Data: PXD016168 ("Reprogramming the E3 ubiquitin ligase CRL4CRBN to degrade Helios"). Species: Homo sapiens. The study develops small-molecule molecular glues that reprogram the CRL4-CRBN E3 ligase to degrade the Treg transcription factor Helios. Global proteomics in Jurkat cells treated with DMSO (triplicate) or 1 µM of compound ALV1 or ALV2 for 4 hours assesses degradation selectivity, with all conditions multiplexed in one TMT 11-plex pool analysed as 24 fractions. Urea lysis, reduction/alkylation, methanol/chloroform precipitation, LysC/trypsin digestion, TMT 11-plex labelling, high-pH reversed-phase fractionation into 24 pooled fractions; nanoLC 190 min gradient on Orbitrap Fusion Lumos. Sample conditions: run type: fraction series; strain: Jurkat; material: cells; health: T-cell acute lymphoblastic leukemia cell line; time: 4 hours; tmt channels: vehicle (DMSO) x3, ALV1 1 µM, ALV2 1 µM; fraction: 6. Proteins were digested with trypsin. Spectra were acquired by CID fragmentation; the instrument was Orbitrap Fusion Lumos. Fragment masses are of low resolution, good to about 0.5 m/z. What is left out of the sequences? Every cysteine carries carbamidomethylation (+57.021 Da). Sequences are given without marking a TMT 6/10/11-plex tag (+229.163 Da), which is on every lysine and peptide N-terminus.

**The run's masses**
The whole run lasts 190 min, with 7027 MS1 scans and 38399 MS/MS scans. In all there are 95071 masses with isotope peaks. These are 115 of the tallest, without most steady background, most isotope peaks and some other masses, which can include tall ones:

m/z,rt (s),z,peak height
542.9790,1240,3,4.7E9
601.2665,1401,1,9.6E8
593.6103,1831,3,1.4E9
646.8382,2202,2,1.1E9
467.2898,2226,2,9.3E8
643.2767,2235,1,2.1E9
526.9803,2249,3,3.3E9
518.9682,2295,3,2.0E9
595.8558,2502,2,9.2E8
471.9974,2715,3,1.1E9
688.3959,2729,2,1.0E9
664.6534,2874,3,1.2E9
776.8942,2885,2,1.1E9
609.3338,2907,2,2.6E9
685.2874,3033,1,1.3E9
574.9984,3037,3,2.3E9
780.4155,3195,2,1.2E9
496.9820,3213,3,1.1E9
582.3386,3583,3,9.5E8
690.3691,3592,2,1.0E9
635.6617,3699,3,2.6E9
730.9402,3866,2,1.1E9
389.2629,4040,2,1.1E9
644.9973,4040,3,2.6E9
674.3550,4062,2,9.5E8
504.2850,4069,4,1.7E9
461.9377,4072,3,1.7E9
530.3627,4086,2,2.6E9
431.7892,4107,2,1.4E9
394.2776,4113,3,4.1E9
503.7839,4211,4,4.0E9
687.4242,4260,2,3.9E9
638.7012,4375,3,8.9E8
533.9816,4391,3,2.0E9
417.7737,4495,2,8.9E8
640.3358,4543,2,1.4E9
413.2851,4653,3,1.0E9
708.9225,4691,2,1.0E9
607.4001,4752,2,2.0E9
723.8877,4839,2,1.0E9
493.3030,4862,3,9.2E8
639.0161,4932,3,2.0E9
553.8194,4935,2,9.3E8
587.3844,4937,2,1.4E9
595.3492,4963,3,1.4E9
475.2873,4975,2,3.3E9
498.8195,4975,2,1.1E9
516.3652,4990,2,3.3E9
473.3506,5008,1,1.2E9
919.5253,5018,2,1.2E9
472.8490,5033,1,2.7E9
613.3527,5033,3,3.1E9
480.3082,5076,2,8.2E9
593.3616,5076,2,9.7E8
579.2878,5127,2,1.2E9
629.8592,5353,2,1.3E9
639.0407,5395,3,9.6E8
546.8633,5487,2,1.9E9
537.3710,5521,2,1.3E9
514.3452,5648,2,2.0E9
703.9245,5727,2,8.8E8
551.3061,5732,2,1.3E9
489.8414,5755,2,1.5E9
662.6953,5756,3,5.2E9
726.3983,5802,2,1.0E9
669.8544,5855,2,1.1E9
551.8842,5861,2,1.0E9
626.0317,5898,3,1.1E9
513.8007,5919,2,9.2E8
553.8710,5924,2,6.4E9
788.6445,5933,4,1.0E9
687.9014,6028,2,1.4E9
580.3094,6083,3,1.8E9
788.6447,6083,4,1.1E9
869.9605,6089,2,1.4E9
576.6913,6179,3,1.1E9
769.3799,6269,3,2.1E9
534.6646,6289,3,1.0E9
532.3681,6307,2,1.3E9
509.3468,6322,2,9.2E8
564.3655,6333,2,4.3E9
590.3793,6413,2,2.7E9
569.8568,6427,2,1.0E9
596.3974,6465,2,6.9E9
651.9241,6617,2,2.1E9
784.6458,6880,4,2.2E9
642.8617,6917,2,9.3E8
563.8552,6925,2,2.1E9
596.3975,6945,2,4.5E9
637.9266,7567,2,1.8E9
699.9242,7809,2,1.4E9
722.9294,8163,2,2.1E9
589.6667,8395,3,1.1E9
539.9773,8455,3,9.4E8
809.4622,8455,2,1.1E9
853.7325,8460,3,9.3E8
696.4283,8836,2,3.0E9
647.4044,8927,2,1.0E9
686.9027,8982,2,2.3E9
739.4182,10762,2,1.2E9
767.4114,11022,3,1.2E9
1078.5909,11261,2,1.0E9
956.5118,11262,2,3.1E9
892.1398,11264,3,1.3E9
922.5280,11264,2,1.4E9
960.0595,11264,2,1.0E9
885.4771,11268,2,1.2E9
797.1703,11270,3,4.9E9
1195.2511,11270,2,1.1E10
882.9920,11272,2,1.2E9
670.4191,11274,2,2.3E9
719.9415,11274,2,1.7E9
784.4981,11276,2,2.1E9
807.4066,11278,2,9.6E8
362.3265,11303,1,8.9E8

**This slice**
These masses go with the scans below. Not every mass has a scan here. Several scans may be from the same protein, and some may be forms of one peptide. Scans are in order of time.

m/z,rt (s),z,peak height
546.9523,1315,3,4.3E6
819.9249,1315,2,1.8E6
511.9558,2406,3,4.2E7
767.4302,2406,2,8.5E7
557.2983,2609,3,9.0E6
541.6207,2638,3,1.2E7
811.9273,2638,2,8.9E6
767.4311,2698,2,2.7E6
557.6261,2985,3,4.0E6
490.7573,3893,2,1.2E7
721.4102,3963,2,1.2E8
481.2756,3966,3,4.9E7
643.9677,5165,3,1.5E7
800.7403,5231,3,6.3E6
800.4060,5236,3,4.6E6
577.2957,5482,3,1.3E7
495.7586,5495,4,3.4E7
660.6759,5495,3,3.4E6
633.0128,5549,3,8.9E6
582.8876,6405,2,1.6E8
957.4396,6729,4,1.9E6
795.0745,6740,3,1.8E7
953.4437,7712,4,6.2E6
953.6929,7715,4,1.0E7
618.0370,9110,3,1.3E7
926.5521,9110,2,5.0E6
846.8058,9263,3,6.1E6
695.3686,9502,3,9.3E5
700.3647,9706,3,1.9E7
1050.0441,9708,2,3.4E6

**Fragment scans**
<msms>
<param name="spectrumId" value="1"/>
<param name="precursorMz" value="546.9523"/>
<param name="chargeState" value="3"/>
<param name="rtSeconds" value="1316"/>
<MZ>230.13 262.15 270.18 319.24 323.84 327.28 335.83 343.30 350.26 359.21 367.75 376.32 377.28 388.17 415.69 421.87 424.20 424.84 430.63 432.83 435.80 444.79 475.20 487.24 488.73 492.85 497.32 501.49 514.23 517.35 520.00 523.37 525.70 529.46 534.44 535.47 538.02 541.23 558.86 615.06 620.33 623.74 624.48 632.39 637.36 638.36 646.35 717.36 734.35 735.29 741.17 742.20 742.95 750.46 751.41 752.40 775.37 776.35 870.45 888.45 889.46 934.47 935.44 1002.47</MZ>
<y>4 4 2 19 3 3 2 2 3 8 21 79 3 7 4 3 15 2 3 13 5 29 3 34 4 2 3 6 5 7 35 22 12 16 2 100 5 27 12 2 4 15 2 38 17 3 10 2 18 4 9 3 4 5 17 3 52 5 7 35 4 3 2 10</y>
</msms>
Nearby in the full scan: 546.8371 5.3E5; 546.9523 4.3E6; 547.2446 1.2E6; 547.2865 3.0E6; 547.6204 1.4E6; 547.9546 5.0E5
Peak annotations:
- y1, 376.32
- y2, 523.37
- y2 2+, 262.15
- y3, 637.36
- y3 2+, 319.24
- y4, 751.41
- y5 2+, 432.83
- y6 2+, 497.32
- b3, 517.35
- b4, 646.35
- b5, 775.37
- b5 2+, 388.17
- b6, 888.45
- b6 2+, 444.79
- b7, 1002.47
- b8 2+, 558.86
- b9 2+, 632.39
- y1-NH3, 359.21
- y3-NH3, 620.33
- y4-NH3, 734.35
- b6-H2O, 870.45
- y5-NH3 2+ or y5-H2O 2+, 424.20
- precursor-H2O 3+, 541.23
- y1 isotope, 377.28
- y3 isotope, 638.36
- y4-NH3 isotope, 735.29
- y4 isotope, 752.40
- b5 isotope, 776.35
- b6 isotope, 889.46
Interpretation: DTAEEINNM(+15.99)K [very strong]
From: BRCA1-associated protein (BRAP, Q7Z569)

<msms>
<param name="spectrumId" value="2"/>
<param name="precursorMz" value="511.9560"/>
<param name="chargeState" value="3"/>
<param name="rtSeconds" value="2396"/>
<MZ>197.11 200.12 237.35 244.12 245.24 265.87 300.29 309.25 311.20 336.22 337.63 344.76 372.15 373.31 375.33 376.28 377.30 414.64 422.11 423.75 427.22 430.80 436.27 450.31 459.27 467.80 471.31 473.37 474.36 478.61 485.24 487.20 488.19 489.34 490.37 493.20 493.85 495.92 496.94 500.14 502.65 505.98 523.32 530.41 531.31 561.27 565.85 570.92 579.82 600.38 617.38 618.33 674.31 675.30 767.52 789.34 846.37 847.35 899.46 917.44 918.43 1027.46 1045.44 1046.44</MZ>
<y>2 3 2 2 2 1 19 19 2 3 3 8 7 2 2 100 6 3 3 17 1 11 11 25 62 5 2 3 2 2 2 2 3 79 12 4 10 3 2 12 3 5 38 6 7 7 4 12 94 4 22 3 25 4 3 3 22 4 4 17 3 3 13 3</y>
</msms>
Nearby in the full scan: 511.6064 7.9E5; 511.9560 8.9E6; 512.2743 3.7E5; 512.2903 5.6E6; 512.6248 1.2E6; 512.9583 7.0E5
Peak annotations:
- y1, 376.28
- y2, 489.34
- y3, 617.38
- y3 2+, 309.25
- y4 2+, 344.76
- y5, 789.34
- b5, 846.37
- b5 2+, 423.75
- b6, 917.44
- b7, 1045.44
- b7 2+, 523.32
- b8 2+, 579.82
- y3-NH3, 600.38
- b5-H2O 2+, 414.64
- b6-H2O, 899.46
- b6-H2O 2+, 450.31
- b7-H2O, 1027.46
- b8-H2O 2+, 570.92
- a2 or b6 2+, 459.27
- y1 isotope, 377.30
- y2 isotope, 490.37
- y3 isotope, 618.33
- b5 isotope, 847.35
- b7 isotope, 1046.44
Interpretation: QEEETAQLK [very strong]
From: Rab GTPase-activating protein 1-like, isoform 10 (RABGAP1L, B7ZAP0)

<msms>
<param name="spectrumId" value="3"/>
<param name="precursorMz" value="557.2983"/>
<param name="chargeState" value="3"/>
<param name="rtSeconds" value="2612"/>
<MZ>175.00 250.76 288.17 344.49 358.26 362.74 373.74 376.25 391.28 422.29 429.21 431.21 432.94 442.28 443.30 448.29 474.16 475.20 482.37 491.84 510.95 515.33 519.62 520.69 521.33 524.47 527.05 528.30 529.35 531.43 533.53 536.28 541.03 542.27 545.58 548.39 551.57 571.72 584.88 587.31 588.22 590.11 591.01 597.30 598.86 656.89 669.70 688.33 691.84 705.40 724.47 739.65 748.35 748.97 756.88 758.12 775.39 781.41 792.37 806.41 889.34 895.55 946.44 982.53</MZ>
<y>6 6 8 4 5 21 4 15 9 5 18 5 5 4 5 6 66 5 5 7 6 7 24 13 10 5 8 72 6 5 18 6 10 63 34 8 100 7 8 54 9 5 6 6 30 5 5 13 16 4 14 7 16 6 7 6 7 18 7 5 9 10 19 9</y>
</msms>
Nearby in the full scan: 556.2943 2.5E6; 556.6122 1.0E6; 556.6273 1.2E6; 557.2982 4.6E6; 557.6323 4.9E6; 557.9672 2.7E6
Peak annotations:
- y1, 175.00
- y2, 288.17
- y3, 474.16
- y4, 587.31
- y5, 724.47
- y5 2+, 362.74
- y6, 781.41
- y6 2+, 391.28
- y7, 895.55
- y7 2+, 448.29
- y8, 982.53
- y8 2+, 491.84
- y9 2+, 571.72
- y11 2+, 656.89
- b1, 358.26
- b2, 429.21
- b3, 528.30
- b4, 688.33
- b5, 775.39
- b6, 889.34
- b7, 946.44
- b8 2+, 542.27
- b9 2+, 598.86
- b10 2+, 691.84
- b11 2+, 748.35
- precursor-H2O 3+, 551.57
- y3 isotope, 475.20
- b3 isotope, 529.35
- y4 isotope, 588.22
Interpretation: QAVCSNGHIWLR [very strong]
From: General transcription factor 3C polypeptide 4 (GTF3C4, Q9UKN8)

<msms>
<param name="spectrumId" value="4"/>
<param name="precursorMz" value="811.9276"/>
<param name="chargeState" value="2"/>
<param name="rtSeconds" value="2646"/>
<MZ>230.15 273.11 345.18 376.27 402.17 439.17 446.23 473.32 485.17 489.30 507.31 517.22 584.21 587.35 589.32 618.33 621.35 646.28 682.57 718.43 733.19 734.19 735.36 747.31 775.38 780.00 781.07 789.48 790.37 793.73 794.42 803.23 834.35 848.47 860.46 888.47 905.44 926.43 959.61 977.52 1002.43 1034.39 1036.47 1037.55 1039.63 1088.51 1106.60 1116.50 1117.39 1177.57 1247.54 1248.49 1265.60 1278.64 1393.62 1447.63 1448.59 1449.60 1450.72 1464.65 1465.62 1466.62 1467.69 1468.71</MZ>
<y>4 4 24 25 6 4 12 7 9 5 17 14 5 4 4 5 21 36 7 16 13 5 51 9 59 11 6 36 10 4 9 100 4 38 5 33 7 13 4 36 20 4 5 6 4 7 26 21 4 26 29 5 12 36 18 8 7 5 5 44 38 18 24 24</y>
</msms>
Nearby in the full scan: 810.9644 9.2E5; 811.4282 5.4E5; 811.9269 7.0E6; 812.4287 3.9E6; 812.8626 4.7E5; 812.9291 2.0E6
Compared with scan 1, this peptide measures about 15.99 Da lighter. Shared peaks include scan 1's b3, b4, b5, b6, b7 and y1. Shifted by that mass: scan 1's y2 to 507.31, y3 to 621.35, y4 to 735.36.
Peak annotations:
- y1, 376.27
- y2, 507.31
- y3, 621.35
- y4, 735.36
- y5, 848.47
- y6, 977.52
- y7, 1106.60
- y8, 1177.57
- y8 2+, 589.32
- y9, 1278.64
- b1, 345.18
- b2, 446.23
- b3, 517.22
- b4, 646.28
- b5, 775.38
- b6, 888.47
- b7, 1002.43
- b8, 1116.50
- b9, 1247.54
- y4-NH3, 718.43
- y6-H2O, 959.61
- a4, 618.33
- a6, 860.46
- precursor-H2O 2+, 803.23
- b8 isotope, 1117.39
- b9 isotope, 1248.49
Interpretation: DTAEEINNMK [very strong]
From: BRCA1-associated protein (BRAP, Q7Z569)

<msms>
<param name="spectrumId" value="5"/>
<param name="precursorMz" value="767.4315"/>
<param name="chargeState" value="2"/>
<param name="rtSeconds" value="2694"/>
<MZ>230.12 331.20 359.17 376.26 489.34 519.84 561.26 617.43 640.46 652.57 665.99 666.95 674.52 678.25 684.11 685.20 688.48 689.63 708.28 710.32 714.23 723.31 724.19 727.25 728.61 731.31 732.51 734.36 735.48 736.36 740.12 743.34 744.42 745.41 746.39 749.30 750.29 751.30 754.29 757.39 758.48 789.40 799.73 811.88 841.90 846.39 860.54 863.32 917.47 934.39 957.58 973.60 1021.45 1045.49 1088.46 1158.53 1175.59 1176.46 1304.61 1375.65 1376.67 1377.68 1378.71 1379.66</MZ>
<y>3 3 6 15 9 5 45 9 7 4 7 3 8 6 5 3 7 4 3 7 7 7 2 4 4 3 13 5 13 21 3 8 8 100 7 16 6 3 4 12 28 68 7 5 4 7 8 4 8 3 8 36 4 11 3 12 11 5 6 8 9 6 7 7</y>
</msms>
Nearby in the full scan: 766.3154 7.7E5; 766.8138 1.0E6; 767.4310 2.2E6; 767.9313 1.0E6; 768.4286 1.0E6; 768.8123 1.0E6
Same neutral mass as scan 2, at another charge, but 5 min later. Recurring here: scan 2's b5, b6, b7, y1, y2, y3 and y5.
Peak annotations:
- y1, 376.26
- y2, 489.34
- y3, 617.43
- y4, 688.48
- y5, 789.40
- b4, 745.41
- b5, 846.39
- b6, 917.47
- b7, 1045.49
- b8, 1158.53
- y1-NH3, 359.17
- b4-H2O, 727.25
- precursor-H2O 2+, 758.48
- y4 isotope, 689.63
- b4 isotope, 746.39
Interpretation: QEEETAQLK [strong]
From: Rab GTPase-activating protein 1-like, isoform 10 (RABGAP1L, B7ZAP0)

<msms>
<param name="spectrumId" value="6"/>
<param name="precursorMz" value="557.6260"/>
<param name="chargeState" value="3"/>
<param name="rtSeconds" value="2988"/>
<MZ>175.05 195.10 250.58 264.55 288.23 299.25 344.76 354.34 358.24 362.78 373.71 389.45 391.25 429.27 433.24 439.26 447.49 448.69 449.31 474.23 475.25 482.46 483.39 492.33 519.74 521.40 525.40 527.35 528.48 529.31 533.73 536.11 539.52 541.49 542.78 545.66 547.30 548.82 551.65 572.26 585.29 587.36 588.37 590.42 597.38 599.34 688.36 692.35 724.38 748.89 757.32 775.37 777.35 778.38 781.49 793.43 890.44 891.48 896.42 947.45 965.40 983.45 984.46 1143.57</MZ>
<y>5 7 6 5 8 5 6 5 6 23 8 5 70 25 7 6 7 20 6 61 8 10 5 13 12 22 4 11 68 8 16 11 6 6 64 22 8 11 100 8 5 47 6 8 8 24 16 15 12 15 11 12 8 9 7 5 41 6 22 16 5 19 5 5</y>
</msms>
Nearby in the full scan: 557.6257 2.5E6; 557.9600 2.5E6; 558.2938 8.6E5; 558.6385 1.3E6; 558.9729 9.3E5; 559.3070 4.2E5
Against scan 3, the neutral mass is about 0.98 Da heavier. Shared peaks include scan 3's y3, y4, y5, y5 2+, y6, y6 2+, y7 2+ and y8 2+.
Peak annotations:
- y1, 175.05
- y2, 288.23
- y3, 474.23
- y4, 587.36
- y5, 724.38
- y5 2+, 362.78
- y6, 781.49
- y6 2+, 391.25
- y7, 896.42
- y7 2+, 448.69
- y8, 983.45
- y8 2+, 492.33
- y9, 1143.57
- y9 2+, 572.26
- b1, 358.24
- b2, 429.27
- b3, 528.48
- b4, 688.36
- b5, 775.37
- b6, 890.44
- b7, 947.45
- b8 2+, 542.78
- b9 2+, 599.34
- b10 2+, 692.35
- b11 2+, 748.89
- b5-H2O, 757.32
- b8-H2O 2+, 533.73
- b9-H2O 2+, 590.42
- precursor-H2O 3+, 551.65
- y3 isotope, 475.25
- b3 isotope, 529.31
- y4 isotope, 588.37
- b6 isotope, 891.48
- y8 isotope, 984.46
Interpretation: QAVCSN(+0.98)GHIWLR [very strong]
From: General transcription factor 3C polypeptide 4 (GTF3C4, Q9UKN8)

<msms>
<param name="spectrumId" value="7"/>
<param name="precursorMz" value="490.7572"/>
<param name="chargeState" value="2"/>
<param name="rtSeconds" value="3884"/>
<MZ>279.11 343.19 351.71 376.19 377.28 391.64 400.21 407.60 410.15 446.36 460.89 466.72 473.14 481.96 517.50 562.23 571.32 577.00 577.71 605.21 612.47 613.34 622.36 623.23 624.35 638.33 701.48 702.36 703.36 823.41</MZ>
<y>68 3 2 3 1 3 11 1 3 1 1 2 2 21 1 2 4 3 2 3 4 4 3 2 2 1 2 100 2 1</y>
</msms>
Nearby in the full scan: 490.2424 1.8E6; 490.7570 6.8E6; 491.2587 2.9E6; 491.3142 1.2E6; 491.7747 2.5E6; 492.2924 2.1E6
Peak annotations:
- y2, 279.11
- y3, 410.15
- b2, 400.21
- b4, 571.32
- b5, 702.36
- precursor-H2O 2+, 481.96
- b5 isotope, 703.36
Interpretation: AVGNMPY [very weak]
From: Coiled-coil-helix-coiled-coil-helix domain-containing protein 7 (CHCHD7, Q9BUK0), if the peptide is right

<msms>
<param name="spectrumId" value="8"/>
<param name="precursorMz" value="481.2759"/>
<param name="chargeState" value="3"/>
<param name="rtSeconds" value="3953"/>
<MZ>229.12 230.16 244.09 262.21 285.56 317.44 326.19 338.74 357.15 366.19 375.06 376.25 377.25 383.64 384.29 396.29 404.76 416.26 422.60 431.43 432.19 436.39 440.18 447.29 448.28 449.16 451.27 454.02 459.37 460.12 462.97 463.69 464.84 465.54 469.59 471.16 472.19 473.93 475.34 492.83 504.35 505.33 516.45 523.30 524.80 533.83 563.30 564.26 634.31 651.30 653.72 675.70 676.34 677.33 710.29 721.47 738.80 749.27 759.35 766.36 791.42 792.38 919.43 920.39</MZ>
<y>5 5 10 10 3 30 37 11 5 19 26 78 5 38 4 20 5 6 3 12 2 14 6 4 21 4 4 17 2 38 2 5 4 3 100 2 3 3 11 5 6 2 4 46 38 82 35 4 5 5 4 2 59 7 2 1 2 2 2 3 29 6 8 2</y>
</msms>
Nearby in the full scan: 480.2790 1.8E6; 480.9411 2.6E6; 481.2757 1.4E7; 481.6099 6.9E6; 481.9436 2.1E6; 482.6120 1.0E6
Peak annotations:
- y1, 376.25
- y2, 523.30
- y2 2+, 262.21
- y3, 651.30
- y3 2+, 326.19
- y4, 766.36
- y4 2+, 383.64
- y5 2+, 440.18
- b2, 416.26
- b4, 676.34
- b4 2+, 338.74
- b5, 791.42
- b5 2+, 396.29
- b6, 919.43
- b6 2+, 460.12
- b7 2+, 533.83
- y3-NH3, 634.31
- y5-H2O 2+, 431.43
- b6-H2O 2+, 451.27
- b7-H2O 2+, 524.80
- b3 or y7 2+, 563.30
- precursor-H2O 3+, 475.34
- y1 isotope, 377.25
- b4 isotope, 677.33
- b5 isotope, 792.38
- b6 isotope, 920.39
Interpretation: SVFLDQM(+15.99)K [very strong]
From: eIF5-mimic protein 1 (BZW2, Q9Y6E2)

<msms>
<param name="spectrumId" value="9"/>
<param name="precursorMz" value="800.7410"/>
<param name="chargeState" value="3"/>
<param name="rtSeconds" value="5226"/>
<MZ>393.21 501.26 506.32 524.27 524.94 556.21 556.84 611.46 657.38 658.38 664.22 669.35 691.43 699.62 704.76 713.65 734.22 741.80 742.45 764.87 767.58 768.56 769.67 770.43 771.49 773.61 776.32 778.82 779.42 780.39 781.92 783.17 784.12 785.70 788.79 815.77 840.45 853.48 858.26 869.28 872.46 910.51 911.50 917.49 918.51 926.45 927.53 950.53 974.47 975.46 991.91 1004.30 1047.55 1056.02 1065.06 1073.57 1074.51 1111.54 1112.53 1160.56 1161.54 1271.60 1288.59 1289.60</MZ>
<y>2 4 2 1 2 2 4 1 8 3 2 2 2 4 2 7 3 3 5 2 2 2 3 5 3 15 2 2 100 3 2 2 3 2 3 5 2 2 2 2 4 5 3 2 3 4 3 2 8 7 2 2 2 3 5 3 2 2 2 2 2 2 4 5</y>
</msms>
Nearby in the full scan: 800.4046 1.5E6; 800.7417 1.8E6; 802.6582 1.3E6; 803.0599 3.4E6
Peak annotations:
- y4, 501.26
- y6, 657.38
- y7, 770.43
- y8, 917.49
- y9, 974.47
- y10, 1111.54
- y10 2+, 556.21
- b1, 393.21
- b2, 506.32
- b3, 669.35
- b6, 926.45
- b7, 1073.57
- b8, 1160.56
- b9, 1288.59
- b11 2+, 741.80
- b9-NH3, 1271.60
- y6 isotope, 658.38
- y7 isotope, 771.49
- b7 isotope, 1074.51
Interpretation: YLYEAGFSQHGM(+15.99)IGVTQPR via the M+1 peak [moderate] or YLYEAGFSQ(+0.98)HGM(+15.99)IGVTQPR [very weak]
From: Probable ATP-dependent RNA helicase DHX40 (DHX40, Q8IX18)

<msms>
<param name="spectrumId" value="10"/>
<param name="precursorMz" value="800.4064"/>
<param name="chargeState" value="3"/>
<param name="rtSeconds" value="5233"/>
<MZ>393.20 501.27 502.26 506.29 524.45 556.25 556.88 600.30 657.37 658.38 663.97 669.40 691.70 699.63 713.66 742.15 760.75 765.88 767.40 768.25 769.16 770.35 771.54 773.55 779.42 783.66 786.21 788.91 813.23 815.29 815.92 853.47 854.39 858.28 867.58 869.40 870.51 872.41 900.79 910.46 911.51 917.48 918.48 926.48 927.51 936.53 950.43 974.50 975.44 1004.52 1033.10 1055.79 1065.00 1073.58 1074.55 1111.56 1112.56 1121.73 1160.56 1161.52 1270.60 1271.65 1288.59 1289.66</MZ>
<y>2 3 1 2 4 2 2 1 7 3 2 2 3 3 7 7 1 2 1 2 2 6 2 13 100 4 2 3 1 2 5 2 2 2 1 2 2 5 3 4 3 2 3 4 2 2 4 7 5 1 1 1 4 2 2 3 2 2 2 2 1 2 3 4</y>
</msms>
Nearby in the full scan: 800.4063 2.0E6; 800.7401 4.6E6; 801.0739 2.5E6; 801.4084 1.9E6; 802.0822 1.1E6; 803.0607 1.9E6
Peak annotations:
- y4, 501.27
- y6, 657.37
- y8, 917.48
- y9, 974.50
- y10, 1111.56
- y10 2+, 556.25
- y14 2+, 765.88
- b3, 669.40
- b5, 869.40
- b6, 926.48
- b7, 1073.58
- b9, 1288.59
- b12 2+, 815.29
- y6 isotope, 658.38
- b6 isotope, 927.51
- y9 isotope, 975.44
- b7 isotope, 1074.55
- y10 isotope, 1112.56
Interpretation: YLYEAGFSQHGM(+15.99)IGVTQPR [very strong]
From: Probable ATP-dependent RNA helicase DHX40 (DHX40, Q8IX18)

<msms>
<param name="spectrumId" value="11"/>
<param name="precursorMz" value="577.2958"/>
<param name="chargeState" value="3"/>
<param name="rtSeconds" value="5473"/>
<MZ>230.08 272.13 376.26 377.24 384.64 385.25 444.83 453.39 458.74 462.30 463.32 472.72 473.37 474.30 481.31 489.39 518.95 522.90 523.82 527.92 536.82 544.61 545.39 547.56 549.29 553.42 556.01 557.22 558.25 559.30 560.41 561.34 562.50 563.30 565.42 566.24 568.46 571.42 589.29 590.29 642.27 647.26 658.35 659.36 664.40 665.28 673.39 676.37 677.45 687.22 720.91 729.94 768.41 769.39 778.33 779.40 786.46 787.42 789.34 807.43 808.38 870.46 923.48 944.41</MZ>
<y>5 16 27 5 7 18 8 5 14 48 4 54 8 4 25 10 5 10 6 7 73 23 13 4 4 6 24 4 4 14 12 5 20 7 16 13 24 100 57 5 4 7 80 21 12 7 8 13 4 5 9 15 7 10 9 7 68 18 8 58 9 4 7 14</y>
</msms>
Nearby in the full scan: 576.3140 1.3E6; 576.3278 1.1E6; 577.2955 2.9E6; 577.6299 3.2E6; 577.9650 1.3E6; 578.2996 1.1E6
Peak annotations:
- y2, 272.13
- y3, 385.25
- y5, 658.35
- y6, 786.46
- y7, 923.48
- y7 2+, 462.30
- b3, 589.29
- b4, 676.37
- b5, 807.43
- b6, 944.41
- b6 2+, 472.72
- b7 2+, 536.82
- b9 2+, 673.39
- b10 2+, 729.94
- b11 2+, 778.33
- y6-H2O, 768.41
- b5-H2O, 789.34
- b9-H2O 2+, 664.40
- b10-H2O 2+, 720.91
- b11-H2O 2+ or y6-NH3, 769.39
- b3 isotope, 590.29
- y5 isotope, 659.36
- b4 isotope, 677.45
- y6 isotope, 787.42
- b5 isotope, 808.38
Interpretation: MIDSMHQSWLPR [very strong]
From: ATP-dependent RNA helicase DDX51 (DDX51, Q8N8A6)

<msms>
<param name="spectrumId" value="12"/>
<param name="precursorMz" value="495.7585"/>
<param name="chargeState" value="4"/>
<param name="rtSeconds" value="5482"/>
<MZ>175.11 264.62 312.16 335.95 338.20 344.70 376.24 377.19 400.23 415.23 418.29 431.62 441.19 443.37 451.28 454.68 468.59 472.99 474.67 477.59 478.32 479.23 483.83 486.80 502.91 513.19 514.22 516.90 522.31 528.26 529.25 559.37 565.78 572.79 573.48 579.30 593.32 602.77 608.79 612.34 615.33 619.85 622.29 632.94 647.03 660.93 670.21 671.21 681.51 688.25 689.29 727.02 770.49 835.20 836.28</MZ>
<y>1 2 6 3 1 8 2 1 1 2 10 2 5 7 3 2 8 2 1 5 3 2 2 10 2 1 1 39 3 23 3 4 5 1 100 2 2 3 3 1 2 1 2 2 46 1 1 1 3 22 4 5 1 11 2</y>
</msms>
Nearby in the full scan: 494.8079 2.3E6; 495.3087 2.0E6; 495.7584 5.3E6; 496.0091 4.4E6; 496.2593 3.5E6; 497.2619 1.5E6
Peak annotations:
- y2, 312.16
- y3, 441.19
- y4, 528.26
- y5, 688.25
- y5 2+, 344.70
- y6 2+, 418.29
- b6 2+, 443.37
- b7 2+, 516.90
- b8 2+, 573.48
- b9 2+, 647.03
- b10 2+, 727.02
- y6 or b12 2+, 835.20
- y4 isotope, 529.25
- y5 isotope, 689.29
Interpretation: RPPSAFFLFCSEHR [very strong]
From: High mobility group protein B2 (HMGB2, P26583)

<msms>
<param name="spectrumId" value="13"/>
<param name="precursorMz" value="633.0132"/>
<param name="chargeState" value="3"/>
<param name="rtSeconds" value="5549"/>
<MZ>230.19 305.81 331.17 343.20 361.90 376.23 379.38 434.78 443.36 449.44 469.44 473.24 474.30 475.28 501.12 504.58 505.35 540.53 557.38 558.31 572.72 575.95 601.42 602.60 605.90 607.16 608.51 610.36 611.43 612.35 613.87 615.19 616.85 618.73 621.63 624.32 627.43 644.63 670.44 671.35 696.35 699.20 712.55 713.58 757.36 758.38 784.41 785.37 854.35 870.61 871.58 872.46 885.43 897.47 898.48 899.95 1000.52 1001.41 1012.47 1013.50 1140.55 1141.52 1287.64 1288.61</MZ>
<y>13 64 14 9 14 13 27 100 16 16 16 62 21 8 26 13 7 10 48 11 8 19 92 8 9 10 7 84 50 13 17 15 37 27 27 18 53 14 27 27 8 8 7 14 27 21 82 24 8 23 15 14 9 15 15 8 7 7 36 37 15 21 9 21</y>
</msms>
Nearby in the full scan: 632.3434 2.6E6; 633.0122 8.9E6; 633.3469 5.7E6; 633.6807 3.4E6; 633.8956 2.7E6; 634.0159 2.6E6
Peak annotations:
- y1, 376.23
- y2, 473.24
- y3, 610.36
- y3 2+, 305.81
- y4, 757.36
- y4 2+, 379.38
- y5, 885.43
- y5 2+, 443.36
- y6, 1000.52
- y6 2+, 501.12
- b1, 331.17
- b4, 670.44
- b5, 784.41
- b6, 897.47
- b6 2+, 449.44
- b7, 1012.47
- b8, 1140.55
- b9, 1287.64
- b9 2+, 644.63
- y7 2+ or b3, 557.38
- y2 isotope, 474.30
- b5 isotope, 785.37
Interpretation: TPELNLDQFHD(-18.01)K [strong]
From: Calnexin (CANX, P27824)

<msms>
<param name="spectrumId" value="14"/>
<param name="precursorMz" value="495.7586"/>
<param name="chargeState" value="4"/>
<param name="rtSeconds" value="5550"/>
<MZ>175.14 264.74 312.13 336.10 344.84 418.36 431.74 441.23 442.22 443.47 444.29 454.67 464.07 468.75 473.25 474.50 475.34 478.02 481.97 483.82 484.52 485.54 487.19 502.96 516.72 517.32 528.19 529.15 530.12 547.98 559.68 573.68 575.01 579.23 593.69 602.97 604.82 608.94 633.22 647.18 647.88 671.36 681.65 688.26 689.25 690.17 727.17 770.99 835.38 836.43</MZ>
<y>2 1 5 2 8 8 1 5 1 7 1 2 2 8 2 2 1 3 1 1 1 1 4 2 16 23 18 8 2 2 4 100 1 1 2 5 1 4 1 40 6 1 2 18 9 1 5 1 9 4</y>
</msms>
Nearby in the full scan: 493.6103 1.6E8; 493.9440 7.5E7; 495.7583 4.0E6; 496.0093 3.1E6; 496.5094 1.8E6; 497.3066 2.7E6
Same precursor as scan 12. Shared peaks include that scan's b8 2+, b9 2+, y2, y3, y4, y5, y5 2+ and y6 2+.
Peak annotations:
- y2, 312.13
- y3, 441.23
- y4, 528.19
- y5, 688.26
- y5 2+, 344.84
- y6, 835.38
- y6 2+, 418.36
- b6 2+, 443.47
- b7 2+, 516.72
- b8 2+, 573.68
- b9 2+, 647.18
- y3 isotope, 442.22
- y4 isotope, 529.15
- y5 isotope, 689.25
- y6 isotope, 836.43
Interpretation: RPPSAFFLFCSEHR [very strong]
From: High mobility group protein B2 (HMGB2, P26583)

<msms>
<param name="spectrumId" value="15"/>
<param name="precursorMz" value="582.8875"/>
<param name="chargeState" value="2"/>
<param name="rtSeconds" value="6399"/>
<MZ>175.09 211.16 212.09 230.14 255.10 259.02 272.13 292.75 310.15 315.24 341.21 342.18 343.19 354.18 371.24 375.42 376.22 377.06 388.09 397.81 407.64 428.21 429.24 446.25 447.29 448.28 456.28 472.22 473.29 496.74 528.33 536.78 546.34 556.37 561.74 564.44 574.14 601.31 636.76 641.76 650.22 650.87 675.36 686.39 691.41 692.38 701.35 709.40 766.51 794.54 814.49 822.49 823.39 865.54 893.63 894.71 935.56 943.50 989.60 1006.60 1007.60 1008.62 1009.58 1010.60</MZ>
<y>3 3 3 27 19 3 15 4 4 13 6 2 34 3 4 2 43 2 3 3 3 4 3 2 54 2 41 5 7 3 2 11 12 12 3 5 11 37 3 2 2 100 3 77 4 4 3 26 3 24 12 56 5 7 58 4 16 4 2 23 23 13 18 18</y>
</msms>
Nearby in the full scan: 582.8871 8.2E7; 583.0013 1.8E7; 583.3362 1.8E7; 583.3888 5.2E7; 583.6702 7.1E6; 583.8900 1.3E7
Peak annotations:
- y1, 175.09
- y2, 272.13
- y3, 371.24
- y6, 709.40
- y7, 822.49
- b1, 343.19
- b2, 456.28
- b5, 794.54
- b6, 893.63
- y2-NH3, 255.10
- y3-NH3, 354.18
- y6-H2O, 691.41
- y6-NH3, 692.38
- a1, 315.24
- a3, 556.37
- a5, 766.51
- a6, 865.54
- precursor-H2O 2+, 574.14
- y7 isotope, 823.39
- b6 isotope, 894.71
Interpretation: LLQPLVPR [very strong]
From: ATP-dependent RNA helicase DDX51 (DDX51, Q8N8A6)

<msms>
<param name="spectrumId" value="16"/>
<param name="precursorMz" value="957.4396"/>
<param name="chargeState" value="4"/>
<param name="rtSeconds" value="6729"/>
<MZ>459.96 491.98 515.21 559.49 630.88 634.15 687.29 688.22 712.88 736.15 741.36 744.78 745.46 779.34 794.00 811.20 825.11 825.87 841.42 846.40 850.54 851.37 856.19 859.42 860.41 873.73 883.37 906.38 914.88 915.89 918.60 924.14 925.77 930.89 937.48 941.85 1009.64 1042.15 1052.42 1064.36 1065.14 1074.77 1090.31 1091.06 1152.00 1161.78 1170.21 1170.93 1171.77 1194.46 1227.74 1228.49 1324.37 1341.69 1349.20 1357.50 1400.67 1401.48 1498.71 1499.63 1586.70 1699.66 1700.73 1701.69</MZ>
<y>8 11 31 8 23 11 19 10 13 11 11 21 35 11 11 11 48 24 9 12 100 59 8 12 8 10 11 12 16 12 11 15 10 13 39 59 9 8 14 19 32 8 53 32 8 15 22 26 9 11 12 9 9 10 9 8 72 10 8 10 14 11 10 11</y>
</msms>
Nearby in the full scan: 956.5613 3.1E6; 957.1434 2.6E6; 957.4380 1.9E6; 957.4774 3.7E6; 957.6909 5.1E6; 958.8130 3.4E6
Peak annotations:
- y5, 859.42
- y8, 1194.46
- y12, 1699.66
- y12 2+, 850.54
- y17 2+, 1090.31
- y18 2+, 1170.21
- y19 2+, 1227.74
- b3, 634.15
- b6 2+, 491.98
- b8 2+, 630.88
- b9 2+, 687.29
- b10 2+, 744.78
- b11 2+, 825.11
- b13 2+, 924.14
- b16 2+, 1064.36
- y5-H2O, 841.42
- y9 or y21 2+, 1341.69
- y5 isotope, 860.41
- y12 isotope, 1700.73
Interpretation: EQM(+15.99)PNHYDLDCPTAPIPCTFSTFGCHEK [strong]
From: TNF receptor-associated factor 6 (TRAF6, Q9Y4K3)

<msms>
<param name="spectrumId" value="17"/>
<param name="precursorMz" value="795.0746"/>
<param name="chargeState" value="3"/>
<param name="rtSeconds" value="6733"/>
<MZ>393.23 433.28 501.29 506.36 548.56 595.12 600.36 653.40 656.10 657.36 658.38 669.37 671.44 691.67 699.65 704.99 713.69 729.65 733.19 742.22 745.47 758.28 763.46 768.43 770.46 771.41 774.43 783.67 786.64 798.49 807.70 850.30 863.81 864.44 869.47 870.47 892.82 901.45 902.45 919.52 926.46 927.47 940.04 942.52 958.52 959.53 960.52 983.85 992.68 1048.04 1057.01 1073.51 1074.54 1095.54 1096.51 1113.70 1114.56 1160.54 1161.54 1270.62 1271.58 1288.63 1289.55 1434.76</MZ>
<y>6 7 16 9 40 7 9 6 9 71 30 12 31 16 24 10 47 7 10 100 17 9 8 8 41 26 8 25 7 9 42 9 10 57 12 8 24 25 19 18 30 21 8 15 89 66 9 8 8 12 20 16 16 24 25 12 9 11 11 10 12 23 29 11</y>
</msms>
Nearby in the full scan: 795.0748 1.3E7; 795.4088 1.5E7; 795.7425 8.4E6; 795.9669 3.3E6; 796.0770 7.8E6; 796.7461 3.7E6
Against scan 10, this peptide measures about 16.00 Da lighter. The peaks in common include scan 10's b3, b5, b6, b7, b9, y4 and y6. Moved by the same mass, divided by the ion's charge: that scan's b12 2+ to 807.70, y8 to 901.45, y9 to 958.52, y10 to 1095.54, y10 2+ to 548.56.
Peak annotations:
- y4, 501.29
- y5, 600.36
- y6, 657.36
- y7, 770.46
- y8, 901.45
- y9, 958.52
- y10, 1095.54
- y10 2+, 548.56
- y12 2+, 656.10
- y13 2+, 729.65
- y14 2+, 758.28
- b1, 393.23
- b2, 506.36
- b3, 669.37
- b5, 869.47
- b6, 926.46
- b7, 1073.51
- b8, 1160.54
- b9, 1288.63
- b10 2+, 713.69
- b11 2+, 742.22
- b12 2+, 807.70
- b13 2+, 863.81
- b16 2+, 992.68
- b17 2+, 1057.01
- b9-H2O, 1270.62
- b9-NH3, 1271.58
- b4 or b12-H2O 2+, 798.49
- y6 isotope, 658.38
- y7 isotope, 771.41
- b5 isotope, 870.47
- b6 isotope, 927.47
- y9 isotope, 959.53
Interpretation: YLYEAGFSQHGMIGVTQPR [very strong]
From: Probable ATP-dependent RNA helicase DHX40 (DHX40, Q8IX18)

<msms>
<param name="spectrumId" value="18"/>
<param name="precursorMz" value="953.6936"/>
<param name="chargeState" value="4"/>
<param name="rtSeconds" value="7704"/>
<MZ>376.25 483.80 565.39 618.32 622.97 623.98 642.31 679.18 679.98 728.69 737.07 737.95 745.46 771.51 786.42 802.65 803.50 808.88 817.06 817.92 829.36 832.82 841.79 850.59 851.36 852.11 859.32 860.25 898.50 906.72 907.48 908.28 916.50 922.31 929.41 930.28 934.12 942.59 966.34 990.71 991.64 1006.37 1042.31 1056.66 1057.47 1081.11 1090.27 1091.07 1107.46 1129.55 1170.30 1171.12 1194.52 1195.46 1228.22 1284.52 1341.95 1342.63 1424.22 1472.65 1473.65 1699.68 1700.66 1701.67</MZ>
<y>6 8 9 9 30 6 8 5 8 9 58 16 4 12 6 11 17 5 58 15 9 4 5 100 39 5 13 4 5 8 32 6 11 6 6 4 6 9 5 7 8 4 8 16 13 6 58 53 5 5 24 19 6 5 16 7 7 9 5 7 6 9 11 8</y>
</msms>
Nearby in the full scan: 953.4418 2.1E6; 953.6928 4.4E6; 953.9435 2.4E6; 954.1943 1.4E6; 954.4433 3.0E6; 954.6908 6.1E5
Peak annotations:
- y1, 376.25
- y3, 642.31
- y4, 802.65
- y5, 859.32
- y6, 1006.37
- y7, 1107.46
- y8, 1194.52
- y12, 1699.68
- y17 2+, 1090.27
- y18 2+, 1170.30
- b3, 618.32
- b5, 829.36
- b6, 966.34
- b6 2+, 483.80
- b7, 1129.55
- b7 2+, 565.39
- b8 2+, 622.97
- b10, 1472.65
- b10 2+, 737.07
- b11 2+, 817.06
- b16 2+, 1056.66
- y17-H2O 2+, 1081.11
- b14-H2O 2+, 942.59
- y12 2+ or y20-H2O 3+, 850.59
- y5 isotope, 860.25
- y8 isotope, 1195.46
- b10 isotope, 1473.65
- y12 isotope, 1700.66
Interpretation: EQMPNHYDLDCPTAPIPCTFSTFGCHEK via the M+1 peak [very strong]
From: TNF receptor-associated factor 6 (TRAF6, Q9Y4K3)

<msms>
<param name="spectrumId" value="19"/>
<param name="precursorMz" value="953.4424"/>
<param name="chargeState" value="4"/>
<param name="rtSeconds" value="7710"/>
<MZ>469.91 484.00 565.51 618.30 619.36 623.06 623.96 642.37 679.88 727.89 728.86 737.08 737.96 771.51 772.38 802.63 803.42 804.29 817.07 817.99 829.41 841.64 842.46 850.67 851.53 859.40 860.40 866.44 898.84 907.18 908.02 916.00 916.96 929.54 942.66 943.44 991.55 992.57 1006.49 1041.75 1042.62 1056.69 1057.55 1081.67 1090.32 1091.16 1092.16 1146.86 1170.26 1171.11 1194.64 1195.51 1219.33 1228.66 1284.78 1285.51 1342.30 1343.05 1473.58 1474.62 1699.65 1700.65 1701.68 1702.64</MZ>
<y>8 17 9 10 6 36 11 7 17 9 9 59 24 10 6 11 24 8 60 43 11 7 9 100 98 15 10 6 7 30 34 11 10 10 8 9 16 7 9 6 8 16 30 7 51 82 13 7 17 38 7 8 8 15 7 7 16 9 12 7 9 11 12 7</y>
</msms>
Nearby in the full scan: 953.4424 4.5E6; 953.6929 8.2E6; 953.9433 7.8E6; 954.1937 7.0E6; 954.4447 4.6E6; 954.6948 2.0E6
Compared with scan 16, this peptide measures about 15.99 Da lighter. The peaks in common include scan 16's y5, y8, y12, y17 2+ and y18 2+. Moved by the same mass, divided by the ion's charge: that scan's b3 to 618.30, b6 2+ to 484.00, b8 2+ to 623.06, b10 2+ to 737.08, b11 2+ to 817.07.
Peak annotations:
- y3, 642.37
- y5, 859.40
- y6, 1006.49
- y8, 1194.64
- y12, 1699.65
- y16 2+, 1041.75
- y17 2+, 1090.32
- y18 2+, 1170.26
- b3, 618.30
- b5, 829.41
- b6 2+, 484.00
- b7 2+, 565.51
- b8 2+, 623.06
- b10 2+, 737.08
- b11 2+, 817.07
- b13 2+, 916.00
- b16 2+, 1056.69
- y5-NH3, 842.46
- b14-H2O 2+, 942.66
- y12 2+ or y20-H2O 3+, 850.67
- y13 2+ or b13-H2O 2+, 907.18
- y5 isotope, 860.40
- y12 isotope, 1700.65
Interpretation: EQMPNHYDLDCPTAPIPCTFSTFGCHEK [very strong]
From: TNF receptor-associated factor 6 (TRAF6, Q9Y4K3)

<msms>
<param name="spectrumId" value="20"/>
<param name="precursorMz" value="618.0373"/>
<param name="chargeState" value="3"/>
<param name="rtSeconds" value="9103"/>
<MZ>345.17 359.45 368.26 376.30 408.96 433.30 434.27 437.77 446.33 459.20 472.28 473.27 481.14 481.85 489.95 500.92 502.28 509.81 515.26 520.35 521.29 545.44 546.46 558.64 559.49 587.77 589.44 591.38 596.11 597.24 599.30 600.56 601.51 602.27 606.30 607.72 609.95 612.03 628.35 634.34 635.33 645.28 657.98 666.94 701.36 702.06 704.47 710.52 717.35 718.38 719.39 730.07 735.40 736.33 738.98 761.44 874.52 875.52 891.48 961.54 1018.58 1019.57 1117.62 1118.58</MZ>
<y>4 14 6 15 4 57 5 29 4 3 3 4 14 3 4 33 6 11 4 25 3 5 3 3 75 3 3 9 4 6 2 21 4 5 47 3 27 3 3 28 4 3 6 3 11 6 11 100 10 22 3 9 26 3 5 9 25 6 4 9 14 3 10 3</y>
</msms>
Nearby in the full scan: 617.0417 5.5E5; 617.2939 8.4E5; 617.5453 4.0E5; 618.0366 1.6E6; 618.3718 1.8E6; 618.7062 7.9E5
Peak annotations:
- y1, 376.30
- y2, 433.30
- y3, 520.35
- y4, 634.34
- y5, 735.40
- y7, 891.48
- y7 2+, 446.33
- y8 2+, 489.95
- b3, 591.38
- b4, 704.47
- b6, 874.52
- b7, 961.54
- b8, 1018.58
- b8 2+, 509.81
- b9, 1117.62
- b9 2+, 559.49
- b10 2+, 609.95
- b11 2+, 666.94
- b12 2+, 710.52
- b13 2+, 738.98
- y3-H2O, 502.28
- y5-H2O, 717.35
- y5-NH3, 718.38
- b7-H2O 2+, 472.28
- b8-H2O 2+, 500.92
- b12-H2O 2+, 701.36
- b13-H2O 2+, 730.07
- b5 or y13 2+, 761.44
- y2 isotope, 434.27
- y3 isotope, 521.29
- y4 isotope, 635.33
- y5-NH3 isotope, 719.39
- y5 isotope, 736.33
- b6 isotope, 875.52
- b8 isotope, 1019.57
- b9 isotope, 1118.58
Interpretation: TFIIGISGVTNSGK [very strong]
From: Nicotinamide riboside kinase 1 (NMRK1, Q9NWW6)

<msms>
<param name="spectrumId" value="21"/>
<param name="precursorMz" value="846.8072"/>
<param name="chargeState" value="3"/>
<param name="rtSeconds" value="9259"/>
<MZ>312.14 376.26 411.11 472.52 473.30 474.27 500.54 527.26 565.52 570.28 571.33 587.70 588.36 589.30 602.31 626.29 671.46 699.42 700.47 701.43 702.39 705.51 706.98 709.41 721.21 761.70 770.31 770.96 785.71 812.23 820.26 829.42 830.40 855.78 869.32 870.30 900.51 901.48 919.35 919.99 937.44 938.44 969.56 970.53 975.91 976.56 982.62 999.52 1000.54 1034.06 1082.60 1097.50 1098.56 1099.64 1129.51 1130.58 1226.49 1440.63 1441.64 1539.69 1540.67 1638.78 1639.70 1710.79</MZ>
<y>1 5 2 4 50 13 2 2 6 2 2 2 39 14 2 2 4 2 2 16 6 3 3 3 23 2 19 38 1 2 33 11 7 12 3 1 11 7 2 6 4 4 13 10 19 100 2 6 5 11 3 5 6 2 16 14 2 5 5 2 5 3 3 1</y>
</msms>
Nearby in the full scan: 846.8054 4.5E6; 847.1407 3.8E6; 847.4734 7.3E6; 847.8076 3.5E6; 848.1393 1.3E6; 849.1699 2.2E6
Peak annotations:
- y1, 376.26
- y2, 473.30
- y3, 588.36
- y4, 701.43
- y5, 829.42
- y6, 900.51
- y7, 999.52
- y8, 1098.56
- y11 2+, 705.51
- b4, 699.42
- b7, 969.56
- b8, 1129.51
- b11, 1440.63
- b11 2+, 721.21
- b12, 1539.69
- b13, 1638.78
- b13 2+, 820.26
- b14 2+, 855.78
- b12 2+ or b5, 770.31
- b16 2+ or y16-H2O 2+, 975.91
- y2 isotope, 474.27
- y3 isotope, 589.30
- y4 isotope, 702.39
- y5 isotope, 830.40
- y6 isotope, 901.48
- y7 isotope, 1000.54
- y8 isotope, 1099.64
- b8 isotope, 1130.58
- b11 isotope, 1441.64
- b13 isotope, 1639.70
Interpretation: VQIEAAQCPDVVVAQIDPK [very strong]
From: Gem-associated protein 2 (GEMIN2, O14893)

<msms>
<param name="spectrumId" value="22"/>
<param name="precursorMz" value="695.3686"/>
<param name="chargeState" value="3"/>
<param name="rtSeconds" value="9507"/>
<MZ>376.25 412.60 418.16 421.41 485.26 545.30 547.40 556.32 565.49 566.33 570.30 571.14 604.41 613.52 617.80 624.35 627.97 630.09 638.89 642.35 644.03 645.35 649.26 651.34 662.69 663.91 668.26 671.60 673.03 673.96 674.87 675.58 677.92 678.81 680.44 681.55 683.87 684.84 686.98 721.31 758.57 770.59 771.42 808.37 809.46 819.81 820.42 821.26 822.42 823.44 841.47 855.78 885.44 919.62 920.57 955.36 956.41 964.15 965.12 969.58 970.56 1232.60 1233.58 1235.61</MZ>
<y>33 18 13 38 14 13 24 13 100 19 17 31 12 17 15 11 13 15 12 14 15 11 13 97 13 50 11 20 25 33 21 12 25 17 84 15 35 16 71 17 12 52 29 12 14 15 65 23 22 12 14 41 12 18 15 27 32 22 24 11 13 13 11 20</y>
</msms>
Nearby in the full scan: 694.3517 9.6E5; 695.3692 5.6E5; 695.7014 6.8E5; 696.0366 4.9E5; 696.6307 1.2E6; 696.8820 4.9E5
Compared with scan 21, this peptide measures about 454.32 Da lighter. The peaks in common include that scan's b7, b13 2+ and b14 2+. Moved by the same mass: that scan's y7 to 545.30 (y5 here).
Peak annotations:
- y5, 545.30
- y9, 955.36
- b3, 570.30
- b6, 841.47
- b7, 969.58
- b8 2+, 565.49
- b10 2+, 671.60
- b13 2+, 820.42
- b14 2+, 855.78
- b15 2+, 919.62
- b12 2+ or b5, 770.59
Interpretation: VQIEAAQCPDVVVAQID [strong]
From: Gem-associated protein 2 (GEMIN2, O14893)

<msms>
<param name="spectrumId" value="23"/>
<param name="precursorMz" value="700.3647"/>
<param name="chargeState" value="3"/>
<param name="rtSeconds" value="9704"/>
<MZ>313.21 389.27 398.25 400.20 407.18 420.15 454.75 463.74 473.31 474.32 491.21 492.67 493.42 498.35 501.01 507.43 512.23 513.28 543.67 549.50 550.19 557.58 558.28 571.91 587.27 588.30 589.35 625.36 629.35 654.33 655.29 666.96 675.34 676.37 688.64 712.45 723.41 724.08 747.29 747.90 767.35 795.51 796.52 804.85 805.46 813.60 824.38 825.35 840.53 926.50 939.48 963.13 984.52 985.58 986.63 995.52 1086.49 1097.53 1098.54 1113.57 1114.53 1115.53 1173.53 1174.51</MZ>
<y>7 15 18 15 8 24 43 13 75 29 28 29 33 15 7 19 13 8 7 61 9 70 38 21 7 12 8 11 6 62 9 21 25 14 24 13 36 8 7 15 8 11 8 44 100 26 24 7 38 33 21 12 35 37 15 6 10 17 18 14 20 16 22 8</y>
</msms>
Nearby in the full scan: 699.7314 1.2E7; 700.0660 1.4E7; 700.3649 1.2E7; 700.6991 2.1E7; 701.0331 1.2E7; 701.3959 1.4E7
Peak annotations:
- y3, 420.15
- y4, 491.21
- y5, 654.33
- y6, 767.35
- y7, 824.38
- y8, 939.48
- y9, 1086.49
- y9 2+, 543.67
- y10, 1173.53
- y10 2+, 587.27
- b2, 400.20
- b4, 625.36
- b4 2+, 313.21
- b5, 712.45
- b7, 926.50
- b8 2+, 507.43
- b11 2+, 666.96
- b12 2+, 723.41
- b13 2+, 804.85
- b14 2+, 840.53
- b16 2+, 963.13
- b6-H2O, 795.51
- b8-H2O, 995.52
- b8-H2O 2+, 498.35
- b9-H2O 2+, 571.91
- b10-H2O 2+, 629.35
- y5 isotope, 655.29
- y7 isotope, 825.35
- y10 isotope, 1174.51
Interpretation: GLPQSTISFDGIYANMR [very strong]
From: Ataxin-2 (ATXN2, Q99700)

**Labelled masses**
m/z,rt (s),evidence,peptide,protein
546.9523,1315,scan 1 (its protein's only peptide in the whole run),DTAEEINNM(+15.99)K,BRAP (rests on one peptide)
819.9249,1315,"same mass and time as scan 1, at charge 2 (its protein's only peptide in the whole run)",DTAEEINNM(+15.99)K,BRAP (rests on one peptide)
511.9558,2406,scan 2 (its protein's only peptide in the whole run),QEEETAQLK,RABGAP1L (rests on one peptide)
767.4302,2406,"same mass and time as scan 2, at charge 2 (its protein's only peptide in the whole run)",QEEETAQLK,RABGAP1L (rests on one peptide)
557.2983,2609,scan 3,QAVCSNGHIWLR,GTF3C4
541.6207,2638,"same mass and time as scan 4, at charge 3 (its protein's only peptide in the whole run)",DTAEEINNMK,BRAP (rests on one peptide)
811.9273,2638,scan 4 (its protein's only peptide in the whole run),DTAEEINNMK,BRAP (rests on one peptide)
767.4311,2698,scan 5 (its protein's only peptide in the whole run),QEEETAQLK,RABGAP1L (rests on one peptide)
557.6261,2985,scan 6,QAVCSN(+0.98)GHIWLR,GTF3C4
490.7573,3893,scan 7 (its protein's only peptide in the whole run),AVGNMPY (only a guess),"CHCHD7, if the peptide is right (rests on one peptide)"
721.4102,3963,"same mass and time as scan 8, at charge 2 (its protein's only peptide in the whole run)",SVFLDQM(+15.99)K,BZW2 (rests on one peptide)
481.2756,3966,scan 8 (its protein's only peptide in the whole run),SVFLDQM(+15.99)K,BZW2 (rests on one peptide)
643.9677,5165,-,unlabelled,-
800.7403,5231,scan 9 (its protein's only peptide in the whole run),YLYEAGFSQHGM(+15.99)IGVTQPR via the M+1 peak (uncertain),DHX40 (rests on one peptide)
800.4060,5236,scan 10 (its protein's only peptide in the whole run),YLYEAGFSQHGM(+15.99)IGVTQPR,DHX40 (rests on one peptide)
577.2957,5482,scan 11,MIDSMHQSWLPR,DDX51
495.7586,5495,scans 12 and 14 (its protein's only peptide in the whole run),RPPSAFFLFCSEHR,HMGB2 (rests on one peptide)
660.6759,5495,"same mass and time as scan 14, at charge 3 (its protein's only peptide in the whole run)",RPPSAFFLFCSEHR,HMGB2 (rests on one peptide)
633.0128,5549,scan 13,TPELNLDQFHD(-18.01)K,CANX
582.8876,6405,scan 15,LLQPLVPR,DDX51
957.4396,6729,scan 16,EQM(+15.99)PNHYDLDCPTAPIPCTFSTFGCHEK,TRAF6
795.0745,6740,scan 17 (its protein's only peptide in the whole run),YLYEAGFSQHGMIGVTQPR,DHX40 (rests on one peptide)
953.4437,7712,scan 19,EQMPNHYDLDCPTAPIPCTFSTFGCHEK,TRAF6
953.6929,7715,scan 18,EQMPNHYDLDCPTAPIPCTFSTFGCHEK via the M+1 peak,TRAF6
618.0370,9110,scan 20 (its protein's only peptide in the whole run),TFIIGISGVTNSGK,NMRK1 (rests on one peptide)
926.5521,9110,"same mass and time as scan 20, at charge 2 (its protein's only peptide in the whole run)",TFIIGISGVTNSGK,NMRK1 (rests on one peptide)
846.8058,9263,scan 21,VQIEAAQCPDVVVAQIDPK,GEMIN2
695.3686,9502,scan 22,VQIEAAQCPDVVVAQID,GEMIN2
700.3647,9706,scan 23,GLPQSTISFDGIYANMR,ATXN2
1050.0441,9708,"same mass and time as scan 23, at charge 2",GLPQSTISFDGIYANMR,ATXN2

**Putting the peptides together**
- Scans 11 and 15: 2 peptides of ATP-dependent RNA helicase DDX51 (DDX51, Q8N8A6). These scans cover residues 376-387 and 638-645 of its 666 residues.
- Scans 21 and 22: 2 peptides of Gem-associated protein 2 (GEMIN2, O14893). These scans cover residues 56-74 of its 280 residues.